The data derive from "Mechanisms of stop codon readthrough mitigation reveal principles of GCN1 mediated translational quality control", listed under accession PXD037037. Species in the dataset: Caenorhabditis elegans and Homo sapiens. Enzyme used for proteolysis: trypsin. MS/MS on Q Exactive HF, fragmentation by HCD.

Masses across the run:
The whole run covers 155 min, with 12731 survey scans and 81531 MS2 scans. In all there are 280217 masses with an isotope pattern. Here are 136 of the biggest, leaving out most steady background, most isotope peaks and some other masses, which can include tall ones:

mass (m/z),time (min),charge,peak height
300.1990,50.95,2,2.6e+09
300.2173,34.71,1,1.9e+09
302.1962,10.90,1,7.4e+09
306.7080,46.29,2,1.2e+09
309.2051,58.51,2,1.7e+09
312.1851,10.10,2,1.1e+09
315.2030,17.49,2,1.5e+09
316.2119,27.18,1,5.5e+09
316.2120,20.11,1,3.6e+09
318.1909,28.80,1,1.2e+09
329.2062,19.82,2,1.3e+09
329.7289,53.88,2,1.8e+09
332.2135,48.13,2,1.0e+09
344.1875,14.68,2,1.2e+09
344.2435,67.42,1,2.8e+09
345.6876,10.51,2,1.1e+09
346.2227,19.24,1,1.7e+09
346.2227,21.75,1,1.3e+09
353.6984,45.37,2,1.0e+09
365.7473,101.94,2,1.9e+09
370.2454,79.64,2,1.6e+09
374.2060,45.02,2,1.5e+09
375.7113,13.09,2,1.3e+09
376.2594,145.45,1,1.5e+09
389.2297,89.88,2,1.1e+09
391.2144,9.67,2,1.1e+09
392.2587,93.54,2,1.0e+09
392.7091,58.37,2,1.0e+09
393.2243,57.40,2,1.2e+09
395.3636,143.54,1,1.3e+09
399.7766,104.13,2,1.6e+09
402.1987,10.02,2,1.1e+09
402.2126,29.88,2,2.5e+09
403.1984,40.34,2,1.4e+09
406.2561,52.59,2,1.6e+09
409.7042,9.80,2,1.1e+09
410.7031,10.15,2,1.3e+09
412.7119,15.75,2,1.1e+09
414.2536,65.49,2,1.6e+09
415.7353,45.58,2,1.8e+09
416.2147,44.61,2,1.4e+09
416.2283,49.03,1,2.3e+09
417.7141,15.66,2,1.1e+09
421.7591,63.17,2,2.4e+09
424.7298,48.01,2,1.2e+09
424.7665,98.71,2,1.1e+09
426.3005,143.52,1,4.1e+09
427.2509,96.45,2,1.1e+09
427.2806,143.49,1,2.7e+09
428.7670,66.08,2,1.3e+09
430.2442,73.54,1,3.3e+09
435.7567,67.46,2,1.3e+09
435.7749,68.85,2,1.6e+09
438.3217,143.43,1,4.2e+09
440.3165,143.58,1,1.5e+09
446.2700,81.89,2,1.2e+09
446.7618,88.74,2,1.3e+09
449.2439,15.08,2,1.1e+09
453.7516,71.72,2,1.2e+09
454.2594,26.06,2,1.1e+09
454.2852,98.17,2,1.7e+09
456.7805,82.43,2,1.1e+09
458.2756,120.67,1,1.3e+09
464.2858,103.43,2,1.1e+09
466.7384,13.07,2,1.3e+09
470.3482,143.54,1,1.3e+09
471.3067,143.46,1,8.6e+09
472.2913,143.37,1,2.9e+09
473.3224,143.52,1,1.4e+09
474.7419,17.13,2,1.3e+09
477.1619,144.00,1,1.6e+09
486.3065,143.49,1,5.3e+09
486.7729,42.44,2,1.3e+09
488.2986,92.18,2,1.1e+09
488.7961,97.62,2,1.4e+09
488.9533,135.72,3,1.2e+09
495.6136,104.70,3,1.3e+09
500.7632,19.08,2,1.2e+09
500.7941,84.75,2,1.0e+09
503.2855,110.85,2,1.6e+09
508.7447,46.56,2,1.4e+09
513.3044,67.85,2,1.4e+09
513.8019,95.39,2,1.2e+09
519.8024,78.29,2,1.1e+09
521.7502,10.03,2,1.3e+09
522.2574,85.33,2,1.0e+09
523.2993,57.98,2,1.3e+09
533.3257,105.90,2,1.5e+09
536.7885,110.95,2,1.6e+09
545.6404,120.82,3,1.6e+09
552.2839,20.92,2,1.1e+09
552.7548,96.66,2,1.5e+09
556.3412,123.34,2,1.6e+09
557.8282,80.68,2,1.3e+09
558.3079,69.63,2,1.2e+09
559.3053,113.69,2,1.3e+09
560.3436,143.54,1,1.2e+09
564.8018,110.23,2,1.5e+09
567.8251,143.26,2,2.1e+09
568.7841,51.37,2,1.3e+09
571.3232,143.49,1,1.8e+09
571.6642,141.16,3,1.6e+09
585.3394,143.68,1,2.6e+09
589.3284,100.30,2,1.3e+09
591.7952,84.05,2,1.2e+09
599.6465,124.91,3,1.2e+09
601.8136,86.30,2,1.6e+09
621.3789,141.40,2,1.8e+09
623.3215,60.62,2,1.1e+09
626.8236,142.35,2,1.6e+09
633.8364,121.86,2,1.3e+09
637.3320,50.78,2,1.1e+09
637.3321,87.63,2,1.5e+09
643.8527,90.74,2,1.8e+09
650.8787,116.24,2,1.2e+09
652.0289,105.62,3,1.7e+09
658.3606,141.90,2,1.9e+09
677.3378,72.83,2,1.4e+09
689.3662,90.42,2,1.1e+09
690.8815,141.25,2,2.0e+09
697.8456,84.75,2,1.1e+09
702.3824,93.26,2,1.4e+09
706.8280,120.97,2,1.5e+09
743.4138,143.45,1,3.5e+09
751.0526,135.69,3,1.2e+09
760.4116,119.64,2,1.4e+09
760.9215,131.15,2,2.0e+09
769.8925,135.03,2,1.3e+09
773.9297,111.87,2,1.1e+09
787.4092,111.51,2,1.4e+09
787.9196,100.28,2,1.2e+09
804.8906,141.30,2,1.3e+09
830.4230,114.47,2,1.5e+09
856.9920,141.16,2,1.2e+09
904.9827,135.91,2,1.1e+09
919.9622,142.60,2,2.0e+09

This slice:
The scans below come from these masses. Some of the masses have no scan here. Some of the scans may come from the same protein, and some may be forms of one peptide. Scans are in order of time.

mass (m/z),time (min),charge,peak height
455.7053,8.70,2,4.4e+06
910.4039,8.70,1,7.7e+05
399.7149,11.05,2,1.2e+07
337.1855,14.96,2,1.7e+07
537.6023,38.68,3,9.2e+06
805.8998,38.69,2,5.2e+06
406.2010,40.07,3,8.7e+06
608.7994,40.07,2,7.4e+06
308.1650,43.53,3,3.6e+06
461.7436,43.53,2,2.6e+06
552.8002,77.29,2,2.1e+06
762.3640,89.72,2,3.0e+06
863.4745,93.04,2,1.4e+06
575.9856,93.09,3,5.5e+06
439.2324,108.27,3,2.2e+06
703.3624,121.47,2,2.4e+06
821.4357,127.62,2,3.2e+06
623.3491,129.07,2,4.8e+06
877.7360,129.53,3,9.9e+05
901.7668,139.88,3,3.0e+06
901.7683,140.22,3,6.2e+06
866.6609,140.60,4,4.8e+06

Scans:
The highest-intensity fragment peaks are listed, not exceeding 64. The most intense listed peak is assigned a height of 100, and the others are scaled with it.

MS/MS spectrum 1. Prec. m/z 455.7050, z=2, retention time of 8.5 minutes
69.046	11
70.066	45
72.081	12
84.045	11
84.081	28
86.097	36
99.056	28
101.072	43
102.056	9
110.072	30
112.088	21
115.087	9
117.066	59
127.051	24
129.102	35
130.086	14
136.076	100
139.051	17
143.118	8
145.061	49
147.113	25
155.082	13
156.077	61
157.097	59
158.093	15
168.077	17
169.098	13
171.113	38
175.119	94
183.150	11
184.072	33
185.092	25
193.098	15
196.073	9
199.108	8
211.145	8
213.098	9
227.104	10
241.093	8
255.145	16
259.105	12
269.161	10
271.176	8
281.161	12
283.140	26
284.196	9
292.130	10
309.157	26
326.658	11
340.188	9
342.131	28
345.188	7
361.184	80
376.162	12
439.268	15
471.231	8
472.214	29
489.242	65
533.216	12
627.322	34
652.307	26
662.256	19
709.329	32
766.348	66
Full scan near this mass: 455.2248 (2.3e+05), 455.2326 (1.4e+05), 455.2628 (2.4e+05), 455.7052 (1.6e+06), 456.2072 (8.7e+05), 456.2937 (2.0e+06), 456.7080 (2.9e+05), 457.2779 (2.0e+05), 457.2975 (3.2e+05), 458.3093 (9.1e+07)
Sequence: GSGGYQGER (confident)
Ion assignments: immonium E-H2O at 84.045 | immonium Q at 101.072 | immonium E at 102.056 | immonium R-NH3 at 112.088 | a2 at 117.066 | b2-H2O at 127.051 | immonium Y at 136.076 | b2 at 145.061 | y1-NH3 at 158.093 | y1 at 175.119 | b3-H2O at 184.072 | b4-H2O at 241.093 | b4 at 259.105 | int YQ at 292.130 | y5++ at 326.658 | y3 at 361.184 | y4-H2O at 471.231 | y4-NH3 at 472.214 | y4 at 489.242 | y5 at 652.307 | y6 at 709.329 | y7 at 766.348

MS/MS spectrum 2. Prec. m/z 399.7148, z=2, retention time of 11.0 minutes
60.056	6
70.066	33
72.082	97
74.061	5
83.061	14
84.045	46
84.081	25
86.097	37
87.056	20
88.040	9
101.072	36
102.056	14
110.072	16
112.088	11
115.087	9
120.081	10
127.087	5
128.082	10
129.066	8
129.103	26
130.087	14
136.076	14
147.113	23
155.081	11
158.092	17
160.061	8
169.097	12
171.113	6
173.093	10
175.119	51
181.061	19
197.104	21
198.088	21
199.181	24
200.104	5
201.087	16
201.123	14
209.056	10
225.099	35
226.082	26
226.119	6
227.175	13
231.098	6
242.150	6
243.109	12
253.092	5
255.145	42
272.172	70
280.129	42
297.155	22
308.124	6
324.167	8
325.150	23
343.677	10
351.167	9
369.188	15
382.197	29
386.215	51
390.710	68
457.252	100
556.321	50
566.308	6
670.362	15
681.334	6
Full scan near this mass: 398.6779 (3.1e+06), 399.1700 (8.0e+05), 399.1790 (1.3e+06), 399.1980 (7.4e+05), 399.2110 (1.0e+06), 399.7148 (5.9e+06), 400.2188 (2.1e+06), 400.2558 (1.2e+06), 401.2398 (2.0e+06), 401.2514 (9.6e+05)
Sequence: QNVANPR (confident)
Ion assignments: immonium P at 70.066 | immonium V at 72.082 | immonium Q-NH3 at 84.045 | immonium N at 87.056 | a1 at 101.072 | immonium R-NH3 at 112.088 | y1-NH3 at 158.092 | int VA at 171.113 | y1 at 175.119 | b2-H2O at 225.099 | b2-NH3 at 226.082 | b2 at 243.109 | y2-NH3 at 255.145 | y2 at 272.172 | b3-H2O at 324.167 | b3-NH3 at 325.150 | y3-NH3 at 369.188 | y3 at 386.215 | precursor-H2O++ at 390.710 | y4 at 457.252 | y5 at 556.321 | y6 at 670.362

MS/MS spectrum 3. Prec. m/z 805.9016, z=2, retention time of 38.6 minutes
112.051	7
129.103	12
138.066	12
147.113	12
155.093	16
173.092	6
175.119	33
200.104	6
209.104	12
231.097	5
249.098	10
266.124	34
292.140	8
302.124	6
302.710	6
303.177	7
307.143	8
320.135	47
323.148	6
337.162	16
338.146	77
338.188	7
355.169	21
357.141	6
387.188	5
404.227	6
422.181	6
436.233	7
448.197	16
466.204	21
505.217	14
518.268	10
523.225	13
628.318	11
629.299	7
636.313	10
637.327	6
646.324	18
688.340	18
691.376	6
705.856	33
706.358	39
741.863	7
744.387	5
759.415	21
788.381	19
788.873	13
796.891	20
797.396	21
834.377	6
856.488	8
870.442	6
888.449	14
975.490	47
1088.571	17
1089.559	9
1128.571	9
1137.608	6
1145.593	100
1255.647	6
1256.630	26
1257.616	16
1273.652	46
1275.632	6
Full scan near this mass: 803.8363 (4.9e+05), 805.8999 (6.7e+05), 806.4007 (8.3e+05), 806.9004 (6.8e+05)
Sequence: EAHQGLSEIQNTQR (confident)
Ion assignments: a2 at 173.092 | y1 at 175.119 | int AH at 209.104 | int HQ at 266.124 | y2 at 303.177 | b3-H2O at 320.135 | int HQG at 323.148 | int AHQ at 337.162 | b3 at 338.146 | int GLSE at 387.188 | y3 at 404.227 | int HQGL at 436.233 | b4-H2O at 448.197 | b4 at 466.204 | b5-H2O at 505.217 | y4 at 518.268 | b5 at 523.225 | y5-H2O at 628.318 | y5-NH3 at 629.299 | b6 at 636.313 | y11++ at 637.327 | y5 at 646.324 | y12++ at 705.856 | y12++ isotope at 706.358 | y6 at 759.415 | precursor-H2O++ at 796.891 | precursor-NH3++ at 797.396 | b8-H2O at 834.377 | y7-H2O at 870.442 | y7 at 888.449 | y8 at 975.490 | y9 at 1088.571 | y10-NH3 at 1128.571 | y10 at 1145.593 | y11-H2O at 1255.647 | y11-NH3 at 1256.630 | y11 at 1273.652

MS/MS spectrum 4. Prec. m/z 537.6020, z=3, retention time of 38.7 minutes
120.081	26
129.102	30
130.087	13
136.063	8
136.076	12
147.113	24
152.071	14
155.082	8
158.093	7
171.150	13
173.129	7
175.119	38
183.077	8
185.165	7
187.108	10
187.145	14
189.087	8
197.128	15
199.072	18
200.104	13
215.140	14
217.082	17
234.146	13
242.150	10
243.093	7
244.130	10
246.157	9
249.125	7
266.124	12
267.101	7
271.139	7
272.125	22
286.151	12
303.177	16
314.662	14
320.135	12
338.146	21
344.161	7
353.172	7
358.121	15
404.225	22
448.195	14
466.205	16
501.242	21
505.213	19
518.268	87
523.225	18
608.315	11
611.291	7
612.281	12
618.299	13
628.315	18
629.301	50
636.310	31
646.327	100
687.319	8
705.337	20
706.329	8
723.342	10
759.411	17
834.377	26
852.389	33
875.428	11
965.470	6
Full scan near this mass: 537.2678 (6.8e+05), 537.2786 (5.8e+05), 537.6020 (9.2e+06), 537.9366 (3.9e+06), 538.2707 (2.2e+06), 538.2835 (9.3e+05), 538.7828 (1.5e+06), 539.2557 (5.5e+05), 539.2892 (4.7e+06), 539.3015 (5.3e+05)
The same neutral mass as scan 3, in a different charge state and at about the same time. Shared peaks include scan 3's b5, b6, y1, y2, y3, y4, y5 and y6.
Sequence: EAHQGLSEIQNTQR (confident)
Ion assignments: y1-NH3 at 158.093 | y1 at 175.119 | b2-H2O at 183.077 | int SE-CO at 189.087 | int SE-H2O at 199.072 | int SE at 217.082 | int IQ at 242.150 | int HQ at 266.124 | y2-NH3 at 286.151 | y2 at 303.177 | y5-H2O++ at 314.662 | b3-H2O at 320.135 | b3 at 338.146 | b7-H2O++ at 353.172 | y3 at 404.225 | b4-H2O at 448.195 | b4 at 466.205 | y4-NH3 at 501.242 | b5-H2O at 505.213 | y4 at 518.268 | b5 at 523.225 | a6 at 608.315 | b6-H2O at 618.299 | y5-H2O at 628.315 | y5-NH3 at 629.301 | b6 at 636.310 | y5 at 646.327 | b7-H2O at 705.337 | b7 at 723.342 | y6 at 759.411 | b8-H2O at 834.377 | b8 at 852.389 | b9 at 965.470

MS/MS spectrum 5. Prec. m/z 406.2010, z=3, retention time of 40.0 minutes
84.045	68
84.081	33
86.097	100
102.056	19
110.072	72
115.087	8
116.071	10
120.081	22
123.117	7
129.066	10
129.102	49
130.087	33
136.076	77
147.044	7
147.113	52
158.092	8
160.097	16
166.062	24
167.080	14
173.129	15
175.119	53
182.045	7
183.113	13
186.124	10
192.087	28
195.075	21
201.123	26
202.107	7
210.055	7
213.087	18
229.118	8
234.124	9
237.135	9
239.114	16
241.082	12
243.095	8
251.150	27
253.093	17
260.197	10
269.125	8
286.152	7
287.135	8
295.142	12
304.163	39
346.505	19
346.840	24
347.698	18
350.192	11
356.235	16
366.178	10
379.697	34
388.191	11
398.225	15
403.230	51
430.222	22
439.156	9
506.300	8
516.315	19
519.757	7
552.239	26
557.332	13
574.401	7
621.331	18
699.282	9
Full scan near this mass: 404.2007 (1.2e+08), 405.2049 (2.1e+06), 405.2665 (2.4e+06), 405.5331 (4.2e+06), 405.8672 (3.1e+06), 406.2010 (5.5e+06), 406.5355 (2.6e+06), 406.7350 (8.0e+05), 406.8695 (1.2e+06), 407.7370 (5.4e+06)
Sequence: EEVTHDVM(ox)IK (confident)
Ion assignments: immonium E-H2O at 84.045 | immonium K-NH3 at 84.081 | immonium L/I at 86.097 | a1 at 102.056 | immonium H at 110.072 | y1-H2O at 129.102 | y1-NH3 at 130.087 | y1 at 147.113 | b2-H2O at 241.082 | y2 at 260.197 | y6-CH4SO++ at 347.698 | y6++ at 379.697 | y7-CH4SO++ at 398.225 | y7++ at 430.222 | y4 at 506.300 | y5-CH4SO at 557.332 | y5 at 621.331

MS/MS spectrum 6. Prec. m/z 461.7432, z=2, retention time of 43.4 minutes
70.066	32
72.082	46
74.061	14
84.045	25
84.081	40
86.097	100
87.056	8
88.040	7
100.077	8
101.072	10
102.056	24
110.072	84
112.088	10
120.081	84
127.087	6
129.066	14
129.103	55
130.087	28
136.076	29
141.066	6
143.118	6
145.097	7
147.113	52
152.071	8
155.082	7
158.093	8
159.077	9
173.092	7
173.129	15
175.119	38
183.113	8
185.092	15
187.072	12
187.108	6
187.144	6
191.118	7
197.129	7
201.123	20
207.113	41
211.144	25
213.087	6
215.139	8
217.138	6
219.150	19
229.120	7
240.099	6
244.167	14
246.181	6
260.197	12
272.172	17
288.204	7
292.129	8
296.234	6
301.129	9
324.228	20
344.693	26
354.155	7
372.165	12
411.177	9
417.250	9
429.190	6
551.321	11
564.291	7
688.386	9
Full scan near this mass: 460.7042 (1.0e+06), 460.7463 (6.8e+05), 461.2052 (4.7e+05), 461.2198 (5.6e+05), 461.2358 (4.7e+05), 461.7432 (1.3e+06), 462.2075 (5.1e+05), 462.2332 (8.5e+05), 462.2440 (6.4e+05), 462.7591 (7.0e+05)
Sequence: SFHYQLK (fairly confident)
Ion assignments: immonium Q-NH3 at 84.045 | immonium K-NH3 at 84.081 | immonium L/I at 86.097 | immonium Q at 101.072 | immonium H at 110.072 | immonium F at 120.081 | y1-H2O at 129.103 | y1-NH3 at 130.087 | immonium Y at 136.076 | y1 at 147.113 | a2 at 207.113 | y2 at 260.197 | int YQ at 292.129 | int HY at 301.129 | y5++ at 344.693 | b3-H2O at 354.155 | b3 at 372.165 | int HYQ at 429.190 | y4 at 551.321 | y5 at 688.386

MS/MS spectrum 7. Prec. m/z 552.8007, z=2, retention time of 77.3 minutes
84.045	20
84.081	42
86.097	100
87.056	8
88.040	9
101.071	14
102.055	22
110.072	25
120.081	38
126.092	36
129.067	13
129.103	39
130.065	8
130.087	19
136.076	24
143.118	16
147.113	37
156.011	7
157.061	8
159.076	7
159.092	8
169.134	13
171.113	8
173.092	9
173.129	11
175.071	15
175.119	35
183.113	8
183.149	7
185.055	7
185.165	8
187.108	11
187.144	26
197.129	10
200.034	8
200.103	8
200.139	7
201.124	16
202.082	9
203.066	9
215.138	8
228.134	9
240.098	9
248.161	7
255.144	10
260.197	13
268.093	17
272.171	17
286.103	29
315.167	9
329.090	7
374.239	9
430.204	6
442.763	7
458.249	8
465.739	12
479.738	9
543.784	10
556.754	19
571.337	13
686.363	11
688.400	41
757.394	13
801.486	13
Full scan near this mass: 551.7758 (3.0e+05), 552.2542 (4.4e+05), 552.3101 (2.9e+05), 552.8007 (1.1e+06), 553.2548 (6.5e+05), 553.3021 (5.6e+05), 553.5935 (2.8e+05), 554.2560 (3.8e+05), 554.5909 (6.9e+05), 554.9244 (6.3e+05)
Sequence: DSTISNLNLK (confident)
Ion assignments: immonium K-NH3 at 84.081 | immonium L/I at 86.097 | immonium N at 87.056 | a1 at 88.040 | y1-H2O at 129.103 | y1-NH3 at 130.087 | y1 at 147.113 | a2 at 175.071 | b2-H2O at 185.055 | b2 at 203.066 | y2 at 260.197 | b3-H2O at 286.103 | int ISN at 315.167 | y3 at 374.239 | y8-H2O++ at 442.763 | y6 at 688.400 | y7 at 801.486

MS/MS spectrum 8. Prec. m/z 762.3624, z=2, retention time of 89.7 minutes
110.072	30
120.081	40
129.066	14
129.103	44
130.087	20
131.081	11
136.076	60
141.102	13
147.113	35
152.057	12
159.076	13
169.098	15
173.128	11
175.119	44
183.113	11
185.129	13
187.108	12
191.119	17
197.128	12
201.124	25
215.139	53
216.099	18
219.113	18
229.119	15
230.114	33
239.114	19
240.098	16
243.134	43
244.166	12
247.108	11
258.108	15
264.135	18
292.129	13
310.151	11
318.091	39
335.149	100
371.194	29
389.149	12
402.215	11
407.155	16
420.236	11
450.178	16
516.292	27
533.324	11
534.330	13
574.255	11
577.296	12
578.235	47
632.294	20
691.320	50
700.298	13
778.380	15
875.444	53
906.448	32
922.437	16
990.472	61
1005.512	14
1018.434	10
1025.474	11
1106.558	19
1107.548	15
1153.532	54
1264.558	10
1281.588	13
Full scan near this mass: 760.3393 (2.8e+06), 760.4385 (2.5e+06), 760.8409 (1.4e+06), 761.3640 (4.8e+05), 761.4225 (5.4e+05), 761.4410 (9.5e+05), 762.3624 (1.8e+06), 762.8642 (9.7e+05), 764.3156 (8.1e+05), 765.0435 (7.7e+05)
Sequence: LEQYDLAIQDC(cam)R (confident)
Ion assignments: immonium Y at 136.076 | y1 at 175.119 | int LA at 185.129 | int DL-CO at 201.124 | a2 at 215.139 | int DL at 229.119 | int EQ-CO at 230.114 | int EQ-H2O at 240.098 | b2 at 243.134 | int EQ at 258.108 | int QY-CO at 264.135 | int QY at 292.129 | y2 at 335.149 | b3 at 371.194 | int QYD at 407.155 | y3 at 450.178 | y4 at 578.235 | y10-H2O++ at 632.294 | y5 at 691.320 | y7 at 875.444 | y8 at 990.472 | y9 at 1153.532 | y10-NH3 at 1264.558 | y10 at 1281.588

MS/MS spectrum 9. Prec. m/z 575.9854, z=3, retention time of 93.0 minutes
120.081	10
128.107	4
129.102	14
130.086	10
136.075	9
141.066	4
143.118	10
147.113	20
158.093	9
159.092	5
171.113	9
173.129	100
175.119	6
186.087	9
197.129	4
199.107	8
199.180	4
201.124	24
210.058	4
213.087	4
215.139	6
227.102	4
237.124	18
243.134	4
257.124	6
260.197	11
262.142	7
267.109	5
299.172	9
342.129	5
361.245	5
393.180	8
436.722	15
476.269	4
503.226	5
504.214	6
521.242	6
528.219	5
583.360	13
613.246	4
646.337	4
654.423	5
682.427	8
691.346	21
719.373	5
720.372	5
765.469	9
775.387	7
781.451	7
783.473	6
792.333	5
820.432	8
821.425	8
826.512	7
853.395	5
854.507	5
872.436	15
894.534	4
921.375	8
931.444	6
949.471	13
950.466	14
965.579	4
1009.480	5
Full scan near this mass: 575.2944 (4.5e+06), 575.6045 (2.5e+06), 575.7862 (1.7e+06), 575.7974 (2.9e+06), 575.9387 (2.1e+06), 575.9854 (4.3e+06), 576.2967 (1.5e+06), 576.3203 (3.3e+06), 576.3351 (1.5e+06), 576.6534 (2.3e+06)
Sequence: IRELAVTAPEDAAELK (confident)
Ion assignments: y1-H2O at 129.102 | y1-NH3 at 130.086 | y1 at 147.113 | y2 at 260.197 | int PED at 342.129 | y8++ at 436.722 | b5 at 583.360 | int PEDAAE at 613.246 | y6 at 646.337 | b6 at 682.427 | y14-NH3++ at 720.372 | b7-H2O at 765.469 | y7 at 775.387 | b7 at 783.473 | a8 at 826.512 | b8 at 854.507 | y8 at 872.436
Likely also present: TYEHFNEIGIQMDK/3 at m/z 575.60, with y2 at 262.142 | y3 at 393.180 | y4 at 521.242 | y6 at 691.346 | b6 at 792.333 | b7 at 921.375

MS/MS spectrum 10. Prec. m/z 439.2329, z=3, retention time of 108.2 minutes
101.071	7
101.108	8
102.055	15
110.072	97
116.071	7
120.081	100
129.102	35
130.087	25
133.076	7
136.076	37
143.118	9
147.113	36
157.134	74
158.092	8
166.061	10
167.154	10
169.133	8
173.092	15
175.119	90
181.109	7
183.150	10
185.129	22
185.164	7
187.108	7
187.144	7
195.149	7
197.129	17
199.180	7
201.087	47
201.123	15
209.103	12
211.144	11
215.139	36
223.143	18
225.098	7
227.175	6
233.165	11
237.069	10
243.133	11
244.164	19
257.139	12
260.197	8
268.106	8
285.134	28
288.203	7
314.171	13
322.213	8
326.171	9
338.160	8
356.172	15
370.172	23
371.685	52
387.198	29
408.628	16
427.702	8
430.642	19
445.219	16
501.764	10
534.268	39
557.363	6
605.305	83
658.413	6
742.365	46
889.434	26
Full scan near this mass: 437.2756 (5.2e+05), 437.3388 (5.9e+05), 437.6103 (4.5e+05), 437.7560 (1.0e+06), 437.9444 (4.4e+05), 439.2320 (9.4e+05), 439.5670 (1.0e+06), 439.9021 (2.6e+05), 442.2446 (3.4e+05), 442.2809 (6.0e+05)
Sequence: LAEIFHAFPDR (confident)
Ion assignments: immonium E at 102.055 | immonium H at 110.072 | immonium F at 120.081 | a2 at 157.134 | y1-NH3 at 158.092 | int AE-CO at 173.092 | y1 at 175.119 | int HA-CO at 181.109 | b2 at 185.129 | int AE at 201.087 | int HA at 209.103 | int EI-CO at 215.139 | int EI at 243.133 | int FH-CO at 257.139 | int FH at 285.134 | b3 at 314.171 | int FHA at 356.172 | y3-NH3 at 370.172 | y6++ at 371.685 | y3 at 387.198 | y7++ at 445.219 | y8++ at 501.764 | y4 at 534.268 | y5 at 605.305 | y6 at 742.365 | y7 at 889.434

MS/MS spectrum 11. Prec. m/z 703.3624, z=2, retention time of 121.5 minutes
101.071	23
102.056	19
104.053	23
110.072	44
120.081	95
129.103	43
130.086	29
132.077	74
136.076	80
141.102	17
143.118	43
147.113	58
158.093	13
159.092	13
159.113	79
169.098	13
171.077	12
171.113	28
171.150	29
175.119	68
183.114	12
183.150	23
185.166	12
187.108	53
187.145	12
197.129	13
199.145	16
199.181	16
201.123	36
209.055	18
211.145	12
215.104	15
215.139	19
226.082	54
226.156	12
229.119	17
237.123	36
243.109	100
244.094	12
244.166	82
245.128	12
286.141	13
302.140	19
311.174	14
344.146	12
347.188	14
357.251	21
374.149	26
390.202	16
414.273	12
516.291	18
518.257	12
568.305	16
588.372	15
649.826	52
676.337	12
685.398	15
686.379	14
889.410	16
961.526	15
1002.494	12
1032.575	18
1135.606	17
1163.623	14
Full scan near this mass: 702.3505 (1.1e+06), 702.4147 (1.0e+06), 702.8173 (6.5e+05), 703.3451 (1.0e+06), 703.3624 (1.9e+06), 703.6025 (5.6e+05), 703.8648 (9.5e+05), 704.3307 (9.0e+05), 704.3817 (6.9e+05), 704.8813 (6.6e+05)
Sequence: NQMASQFLELPK (confident)
Ion assignments: immonium Q at 101.071 | immonium E at 102.056 | immonium M at 104.053 | immonium F at 120.081 | y1-H2O at 129.103 | y1-NH3 at 130.086 | y1 at 147.113 | b2-NH3 at 226.082 | y2-H2O at 226.156 | b2 at 243.109 | y2 at 244.166 | y3 at 357.251 | b3 at 374.149 | int FLE at 390.202 | y8 at 961.526 | y9 at 1032.575 | y10 at 1163.623

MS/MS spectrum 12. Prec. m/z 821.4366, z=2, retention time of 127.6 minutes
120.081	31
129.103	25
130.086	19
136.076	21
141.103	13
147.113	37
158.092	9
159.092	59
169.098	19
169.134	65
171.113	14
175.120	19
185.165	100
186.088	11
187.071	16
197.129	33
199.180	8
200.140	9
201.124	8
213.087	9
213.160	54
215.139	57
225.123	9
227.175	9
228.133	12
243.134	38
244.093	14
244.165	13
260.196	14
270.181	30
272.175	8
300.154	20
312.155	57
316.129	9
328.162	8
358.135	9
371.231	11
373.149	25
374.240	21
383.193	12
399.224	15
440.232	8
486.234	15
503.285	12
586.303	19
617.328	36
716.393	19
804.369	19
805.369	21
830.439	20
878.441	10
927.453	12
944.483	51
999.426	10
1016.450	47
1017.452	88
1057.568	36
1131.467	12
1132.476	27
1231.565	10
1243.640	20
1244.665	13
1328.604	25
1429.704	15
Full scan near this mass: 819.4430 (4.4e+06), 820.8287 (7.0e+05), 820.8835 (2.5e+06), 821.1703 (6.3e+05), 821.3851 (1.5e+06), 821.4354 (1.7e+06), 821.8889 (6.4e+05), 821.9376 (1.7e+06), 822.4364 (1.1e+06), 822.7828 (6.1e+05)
Sequence: VLGEWLNNVNENIK (confident)
Ion assignments: y1-H2O at 129.103 | y1-NH3 at 130.086 | y1 at 147.113 | immonium W at 159.092 | a2 at 185.165 | b2 at 213.160 | y2 at 260.196 | b3 at 270.181 | int LGE at 300.154 | int NNV at 328.162 | int NEN at 358.135 | a4 at 371.231 | int GEW at 373.149 | y3 at 374.240 | b4 at 399.224 | int LGEW at 486.234 | y4 at 503.285 | y5 at 617.328 | y6 at 716.393 | y7 at 830.439 | y8-NH3 at 927.453 | y8 at 944.483 | y9 at 1057.568 | y10 at 1243.640 | y12 at 1429.704

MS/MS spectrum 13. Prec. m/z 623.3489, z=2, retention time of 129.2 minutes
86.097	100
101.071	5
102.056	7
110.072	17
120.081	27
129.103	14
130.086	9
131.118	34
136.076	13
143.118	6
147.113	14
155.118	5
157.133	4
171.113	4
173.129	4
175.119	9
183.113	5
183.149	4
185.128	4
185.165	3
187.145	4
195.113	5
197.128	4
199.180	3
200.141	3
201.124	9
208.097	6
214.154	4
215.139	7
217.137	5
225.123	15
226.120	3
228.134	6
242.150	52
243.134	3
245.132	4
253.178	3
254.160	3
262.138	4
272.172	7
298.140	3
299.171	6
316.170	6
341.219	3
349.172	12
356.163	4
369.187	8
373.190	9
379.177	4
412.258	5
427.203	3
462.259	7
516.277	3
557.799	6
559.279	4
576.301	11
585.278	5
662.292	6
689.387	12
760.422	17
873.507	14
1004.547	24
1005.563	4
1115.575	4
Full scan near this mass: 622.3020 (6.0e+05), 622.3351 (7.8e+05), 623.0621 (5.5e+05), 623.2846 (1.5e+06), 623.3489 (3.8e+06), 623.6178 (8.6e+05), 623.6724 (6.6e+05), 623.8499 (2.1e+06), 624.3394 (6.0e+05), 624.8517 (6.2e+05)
Sequence: LQMLALNLSDK (confident)
Ion assignments: immonium L/I at 86.097 | immonium Q at 101.071 | y1-H2O at 129.103 | y1-NH3 at 130.086 | y1 at 147.113 | int LA-CO at 157.133 | int LS-CO at 173.129 | int LS-H2O at 183.113 | int LA at 185.128 | int LN-CO at 200.141 | int LS at 201.124 | a2 at 214.154 | int ML-CO at 217.137 | b2-NH3 at 225.123 | int LN at 228.134 | b2 at 242.150 | int ML at 245.132 | y2 at 262.138 | int ALN at 299.171 | int MLA at 316.170 | int LNL at 341.219 | y3 at 349.172 | b3-NH3 at 356.163 | b3 at 373.190 | int LALN at 412.258 | y4 at 462.259 | y10-H2O++ at 557.799 | y5-NH3 at 559.279 | y5 at 576.301 | y6 at 689.387 | y7 at 760.422 | y8 at 873.507 | y9 at 1004.547 | y10-NH3 at 1115.575

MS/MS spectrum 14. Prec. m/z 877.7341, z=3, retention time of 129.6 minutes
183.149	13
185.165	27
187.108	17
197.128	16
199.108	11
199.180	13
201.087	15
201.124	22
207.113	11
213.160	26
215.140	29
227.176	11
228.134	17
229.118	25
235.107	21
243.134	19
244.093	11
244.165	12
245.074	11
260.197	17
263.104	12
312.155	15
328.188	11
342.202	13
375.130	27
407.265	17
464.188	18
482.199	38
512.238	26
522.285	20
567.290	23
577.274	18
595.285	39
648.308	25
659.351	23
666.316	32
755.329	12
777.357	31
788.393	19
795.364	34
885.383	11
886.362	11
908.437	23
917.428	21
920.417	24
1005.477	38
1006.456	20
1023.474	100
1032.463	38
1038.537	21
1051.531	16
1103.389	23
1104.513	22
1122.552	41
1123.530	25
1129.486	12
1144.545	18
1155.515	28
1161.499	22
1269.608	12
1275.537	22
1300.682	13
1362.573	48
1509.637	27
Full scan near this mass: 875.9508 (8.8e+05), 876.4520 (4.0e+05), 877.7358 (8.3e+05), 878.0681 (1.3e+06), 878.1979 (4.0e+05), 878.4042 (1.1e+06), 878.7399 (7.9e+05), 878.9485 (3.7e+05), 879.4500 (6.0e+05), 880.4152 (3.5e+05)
Sequence: ESQHLAELDVFSNEDEEHDFLK (confident)
Ion assignments: int AE at 201.087 | int LD-CO at 201.124 | int FS-CO at 207.113 | int EL-CO at 215.140 | int LD at 229.118 | int FS at 235.107 | int EL at 243.134 | int NE at 244.093 | int ED at 245.074 | y2 at 260.197 | int DF at 263.104 | int LDV at 328.188 | y3 at 407.265 | b4-H2O at 464.188 | b4 at 482.199 | b9++ at 512.238 | y4 at 522.285 | a5 at 567.290 | b5-H2O at 577.274 | b5 at 595.285 | b6-H2O at 648.308 | y5 at 659.351 | b6 at 666.316 | y12++ at 755.329 | b7-H2O at 777.357 | y6 at 788.393 | b7 at 795.364 | b8 at 908.437 | y7 at 917.428 | b9-H2O at 1005.477 | b9-NH3 at 1006.456 | b9 at 1023.474 | y8 at 1032.463 | b10-H2O at 1104.513 | b10 at 1122.552 | y9 at 1161.499 | b11 at 1269.608 | y10 at 1275.537 | y11 at 1362.573 | y12 at 1509.637

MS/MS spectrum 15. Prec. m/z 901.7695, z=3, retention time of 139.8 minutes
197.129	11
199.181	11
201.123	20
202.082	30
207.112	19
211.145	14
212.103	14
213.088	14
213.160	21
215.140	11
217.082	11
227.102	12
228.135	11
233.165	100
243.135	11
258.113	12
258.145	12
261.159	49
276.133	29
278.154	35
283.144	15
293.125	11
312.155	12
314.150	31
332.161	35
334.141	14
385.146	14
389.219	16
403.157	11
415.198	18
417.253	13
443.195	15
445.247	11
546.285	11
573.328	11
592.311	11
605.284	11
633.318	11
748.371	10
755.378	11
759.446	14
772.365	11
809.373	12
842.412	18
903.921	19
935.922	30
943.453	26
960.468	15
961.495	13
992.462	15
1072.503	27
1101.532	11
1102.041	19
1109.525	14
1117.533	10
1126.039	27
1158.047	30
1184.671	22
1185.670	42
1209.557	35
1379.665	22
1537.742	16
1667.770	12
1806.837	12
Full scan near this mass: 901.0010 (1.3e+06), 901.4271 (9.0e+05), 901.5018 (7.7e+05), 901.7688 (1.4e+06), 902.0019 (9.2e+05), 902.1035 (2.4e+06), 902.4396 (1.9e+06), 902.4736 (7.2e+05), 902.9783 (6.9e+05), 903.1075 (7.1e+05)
Sequence: LFQPSFLGM(ox)ESAGIHETSYNSIMK (confident)
Ion assignments: a2 at 233.165 | b2 at 261.159 | y2 at 278.154 | int PSF-H2O at 314.150 | int PSF at 332.161 | b3 at 389.219 | int PSFL at 445.247 | y5 at 592.311 | y10++ at 605.284 | y6 at 755.378 | y21+++ at 772.365 | y7 at 842.412 | y17-CH4SO++ at 903.921 | y17++ at 935.922 | y8 at 943.453 | y18-CH4SO++ at 960.468 | y18++ at 992.462 | y9 at 1072.503 | y20++ at 1109.525 | y21-CH4SO++ at 1126.039 | y21++ at 1158.047 | y10 at 1209.557 | y12 at 1379.665 | y14 at 1537.742 | y17-CH4SO at 1806.837

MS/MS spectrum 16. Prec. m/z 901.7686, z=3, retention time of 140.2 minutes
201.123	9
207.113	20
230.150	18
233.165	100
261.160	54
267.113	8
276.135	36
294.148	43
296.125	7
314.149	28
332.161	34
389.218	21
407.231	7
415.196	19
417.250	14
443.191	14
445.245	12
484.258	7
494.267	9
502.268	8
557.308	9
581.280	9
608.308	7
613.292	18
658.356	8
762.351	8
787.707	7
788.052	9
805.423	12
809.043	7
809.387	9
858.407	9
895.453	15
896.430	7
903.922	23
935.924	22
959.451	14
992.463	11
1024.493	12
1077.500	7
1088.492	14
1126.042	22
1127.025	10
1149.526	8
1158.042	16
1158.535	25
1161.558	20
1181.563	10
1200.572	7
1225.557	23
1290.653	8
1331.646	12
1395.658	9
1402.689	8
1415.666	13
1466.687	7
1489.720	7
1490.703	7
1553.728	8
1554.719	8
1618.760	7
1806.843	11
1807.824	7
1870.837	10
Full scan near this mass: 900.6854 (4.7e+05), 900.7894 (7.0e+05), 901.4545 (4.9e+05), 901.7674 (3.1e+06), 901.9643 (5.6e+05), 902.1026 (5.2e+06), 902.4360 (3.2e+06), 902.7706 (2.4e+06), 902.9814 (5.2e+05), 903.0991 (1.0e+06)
The same precursor as scan 15 and at about the same time. A modification may sit on another residue here, which would move the fragments between the two sites. Recurring here: that scan's b2, b3, y17++, y18++ and y21++.
Sequence: LFQPSFLGMESAGIHETSYNSIM(ox)K (confident)
Ion assignments: int SI at 201.123 | y2-CH4SO at 230.150 | a2 at 233.165 | b2 at 261.160 | int FQ at 276.135 | y2 at 294.148 | int PSF-H2O at 314.149 | int PSF at 332.161 | b3 at 389.218 | y3 at 407.231 | int PSFL at 445.245 | y4 at 494.267 | int PSFLG at 502.268 | y5 at 608.308 | y7 at 858.407 | y8-CH4SO at 895.453 | y17-CH4SO++ at 903.922 | y17++ at 935.924 | y8 at 959.451 | y18++ at 992.463 | y9-CH4SO at 1024.493 | y9 at 1088.492 | y21-CH4SO++ at 1126.042 | y21-NH3++ at 1149.526 | y21++ at 1158.042 | y21++ isotope at 1158.535 | y10-CH4SO at 1161.558 | y10 at 1225.557 | y12 at 1395.658 | y13-CH4SO at 1402.689 | y13 at 1466.687 | y14-CH4SO at 1489.720 | y14 at 1553.728 | y14 isotope at 1554.719 | y17-CH4SO at 1806.843 | y17 at 1870.837

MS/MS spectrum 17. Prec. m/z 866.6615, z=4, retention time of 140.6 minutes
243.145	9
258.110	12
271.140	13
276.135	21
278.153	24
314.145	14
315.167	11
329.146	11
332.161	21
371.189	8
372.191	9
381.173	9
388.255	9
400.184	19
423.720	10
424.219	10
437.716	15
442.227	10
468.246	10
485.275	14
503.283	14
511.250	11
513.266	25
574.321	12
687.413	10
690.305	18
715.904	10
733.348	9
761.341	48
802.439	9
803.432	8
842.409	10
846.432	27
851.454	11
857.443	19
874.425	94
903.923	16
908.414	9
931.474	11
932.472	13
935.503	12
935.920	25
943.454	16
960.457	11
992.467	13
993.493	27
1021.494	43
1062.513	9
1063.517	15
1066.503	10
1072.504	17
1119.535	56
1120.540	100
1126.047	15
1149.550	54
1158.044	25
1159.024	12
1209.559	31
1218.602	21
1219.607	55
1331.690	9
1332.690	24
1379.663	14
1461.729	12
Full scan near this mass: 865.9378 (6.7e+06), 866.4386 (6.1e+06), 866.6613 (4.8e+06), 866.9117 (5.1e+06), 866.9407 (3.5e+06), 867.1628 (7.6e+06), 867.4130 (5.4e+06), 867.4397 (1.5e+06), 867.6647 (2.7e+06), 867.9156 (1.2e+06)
Against scan 15, the neutral mass is about 760.33 Da heavier. Shared peaks include that scan's y7, y8, y9, y10, y12, y17++, y18++ and y21++. Moved by the same mass: that scan's b2 to 1021.494 (b8 here), b3 to 1149.550 (b9 here).
Sequence: FRC(cam)PEALFQPSFLGM(ox)ESAGIHETSYNSIMK (fairly confident)
Ion assignments: int FQ at 276.135 | y2 at 278.153 | int NSI at 315.167 | int PSF at 332.161 | b6++ at 381.173 | b7++ at 437.716 | b8++ at 511.250 | b5 at 690.305 | a6 at 733.348 | b6 at 761.341 | y7 at 842.409 | a7 at 846.432 | b7 at 874.425 | y17-CH4SO++ at 903.923 | y17++ at 935.920 | y8 at 943.454 | y18-CH4SO++ at 960.457 | y18++ at 992.467 | a8 at 993.493 | b8 at 1021.494 | y9 at 1072.504 | y21-CH4SO++ at 1126.047 | b9 at 1149.550 | y21++ at 1158.044 | y10 at 1209.559 | y12 at 1379.663

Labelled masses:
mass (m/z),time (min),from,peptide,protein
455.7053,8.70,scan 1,GSGGYQGER,eif-3.C
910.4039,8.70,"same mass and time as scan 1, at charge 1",GSGGYQGER,eif-3.C
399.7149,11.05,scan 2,QNVANPR,eif-3.C
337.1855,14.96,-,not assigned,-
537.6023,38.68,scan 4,EAHQGLSEIQNTQR,eif-3.C
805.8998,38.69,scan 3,EAHQGLSEIQNTQR,eif-3.C
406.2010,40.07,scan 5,EEVTHDVM(ox)IK,eif-3.C
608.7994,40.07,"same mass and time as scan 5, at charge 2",EEVTHDVM(ox)IK,eif-3.C
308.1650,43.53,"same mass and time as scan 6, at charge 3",SFHYQLK,eif-3.C
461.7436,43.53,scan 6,SFHYQLK,eif-3.C
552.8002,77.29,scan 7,DSTISNLNLK,utp-20
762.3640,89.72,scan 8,LEQYDLAIQDC(cam)R,sgt-1
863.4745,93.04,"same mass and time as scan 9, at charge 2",IRELAVTAPEDAAELK,utp-20
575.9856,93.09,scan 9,IRELAVTAPEDAAELK,utp-20
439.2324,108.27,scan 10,LAEIFHAFPDR,utp-20
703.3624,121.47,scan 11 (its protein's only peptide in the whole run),NQMASQFLELPK,snrp-40.2 (rests on one peptide)
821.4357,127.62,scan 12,VLGEWLNNVNENIK,utp-20
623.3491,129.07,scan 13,LQMLALNLSDK,eif-3.C
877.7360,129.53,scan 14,ESQHLAELDVFSNEDEEHDFLK,utp-20
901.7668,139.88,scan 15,LFQPSFLGM(ox)ESAGIHETSYNSIMK,act-4 (or a close relative)
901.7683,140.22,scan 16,LFQPSFLGMESAGIHETSYNSIM(ox)K,act-4 (or a close relative)
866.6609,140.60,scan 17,FRC(cam)PEALFQPSFLGM(ox)ESAGIHETSYNSIMK,act-4 (or a close relative)

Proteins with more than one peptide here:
- Scans 1, 2, 3, 4, 5, 6 and 13: 6 peptides of Eukaryotic translation initiation factor 3 subunit C (eif-3.C, O02328). These scans cover residues 102-108, 297-306, 586-599, 670-676, 809-819 and 860-868 of its 898 residues.
- Scans 7, 9, 10, 12 and 14: 5 peptides of DRIM domain-containing protein (utp-20, Q19545). These scans cover residues 774-787, 1068-1077, 1140-1150, 1546-1567 and 2582-2597 of its 2637 residues.
- Scans 15, 16 and 17: 2 peptides of Actin-4 (act-4, P10986). These scans cover residues 256-285 of its 376 residues. Each could also come from a close relative.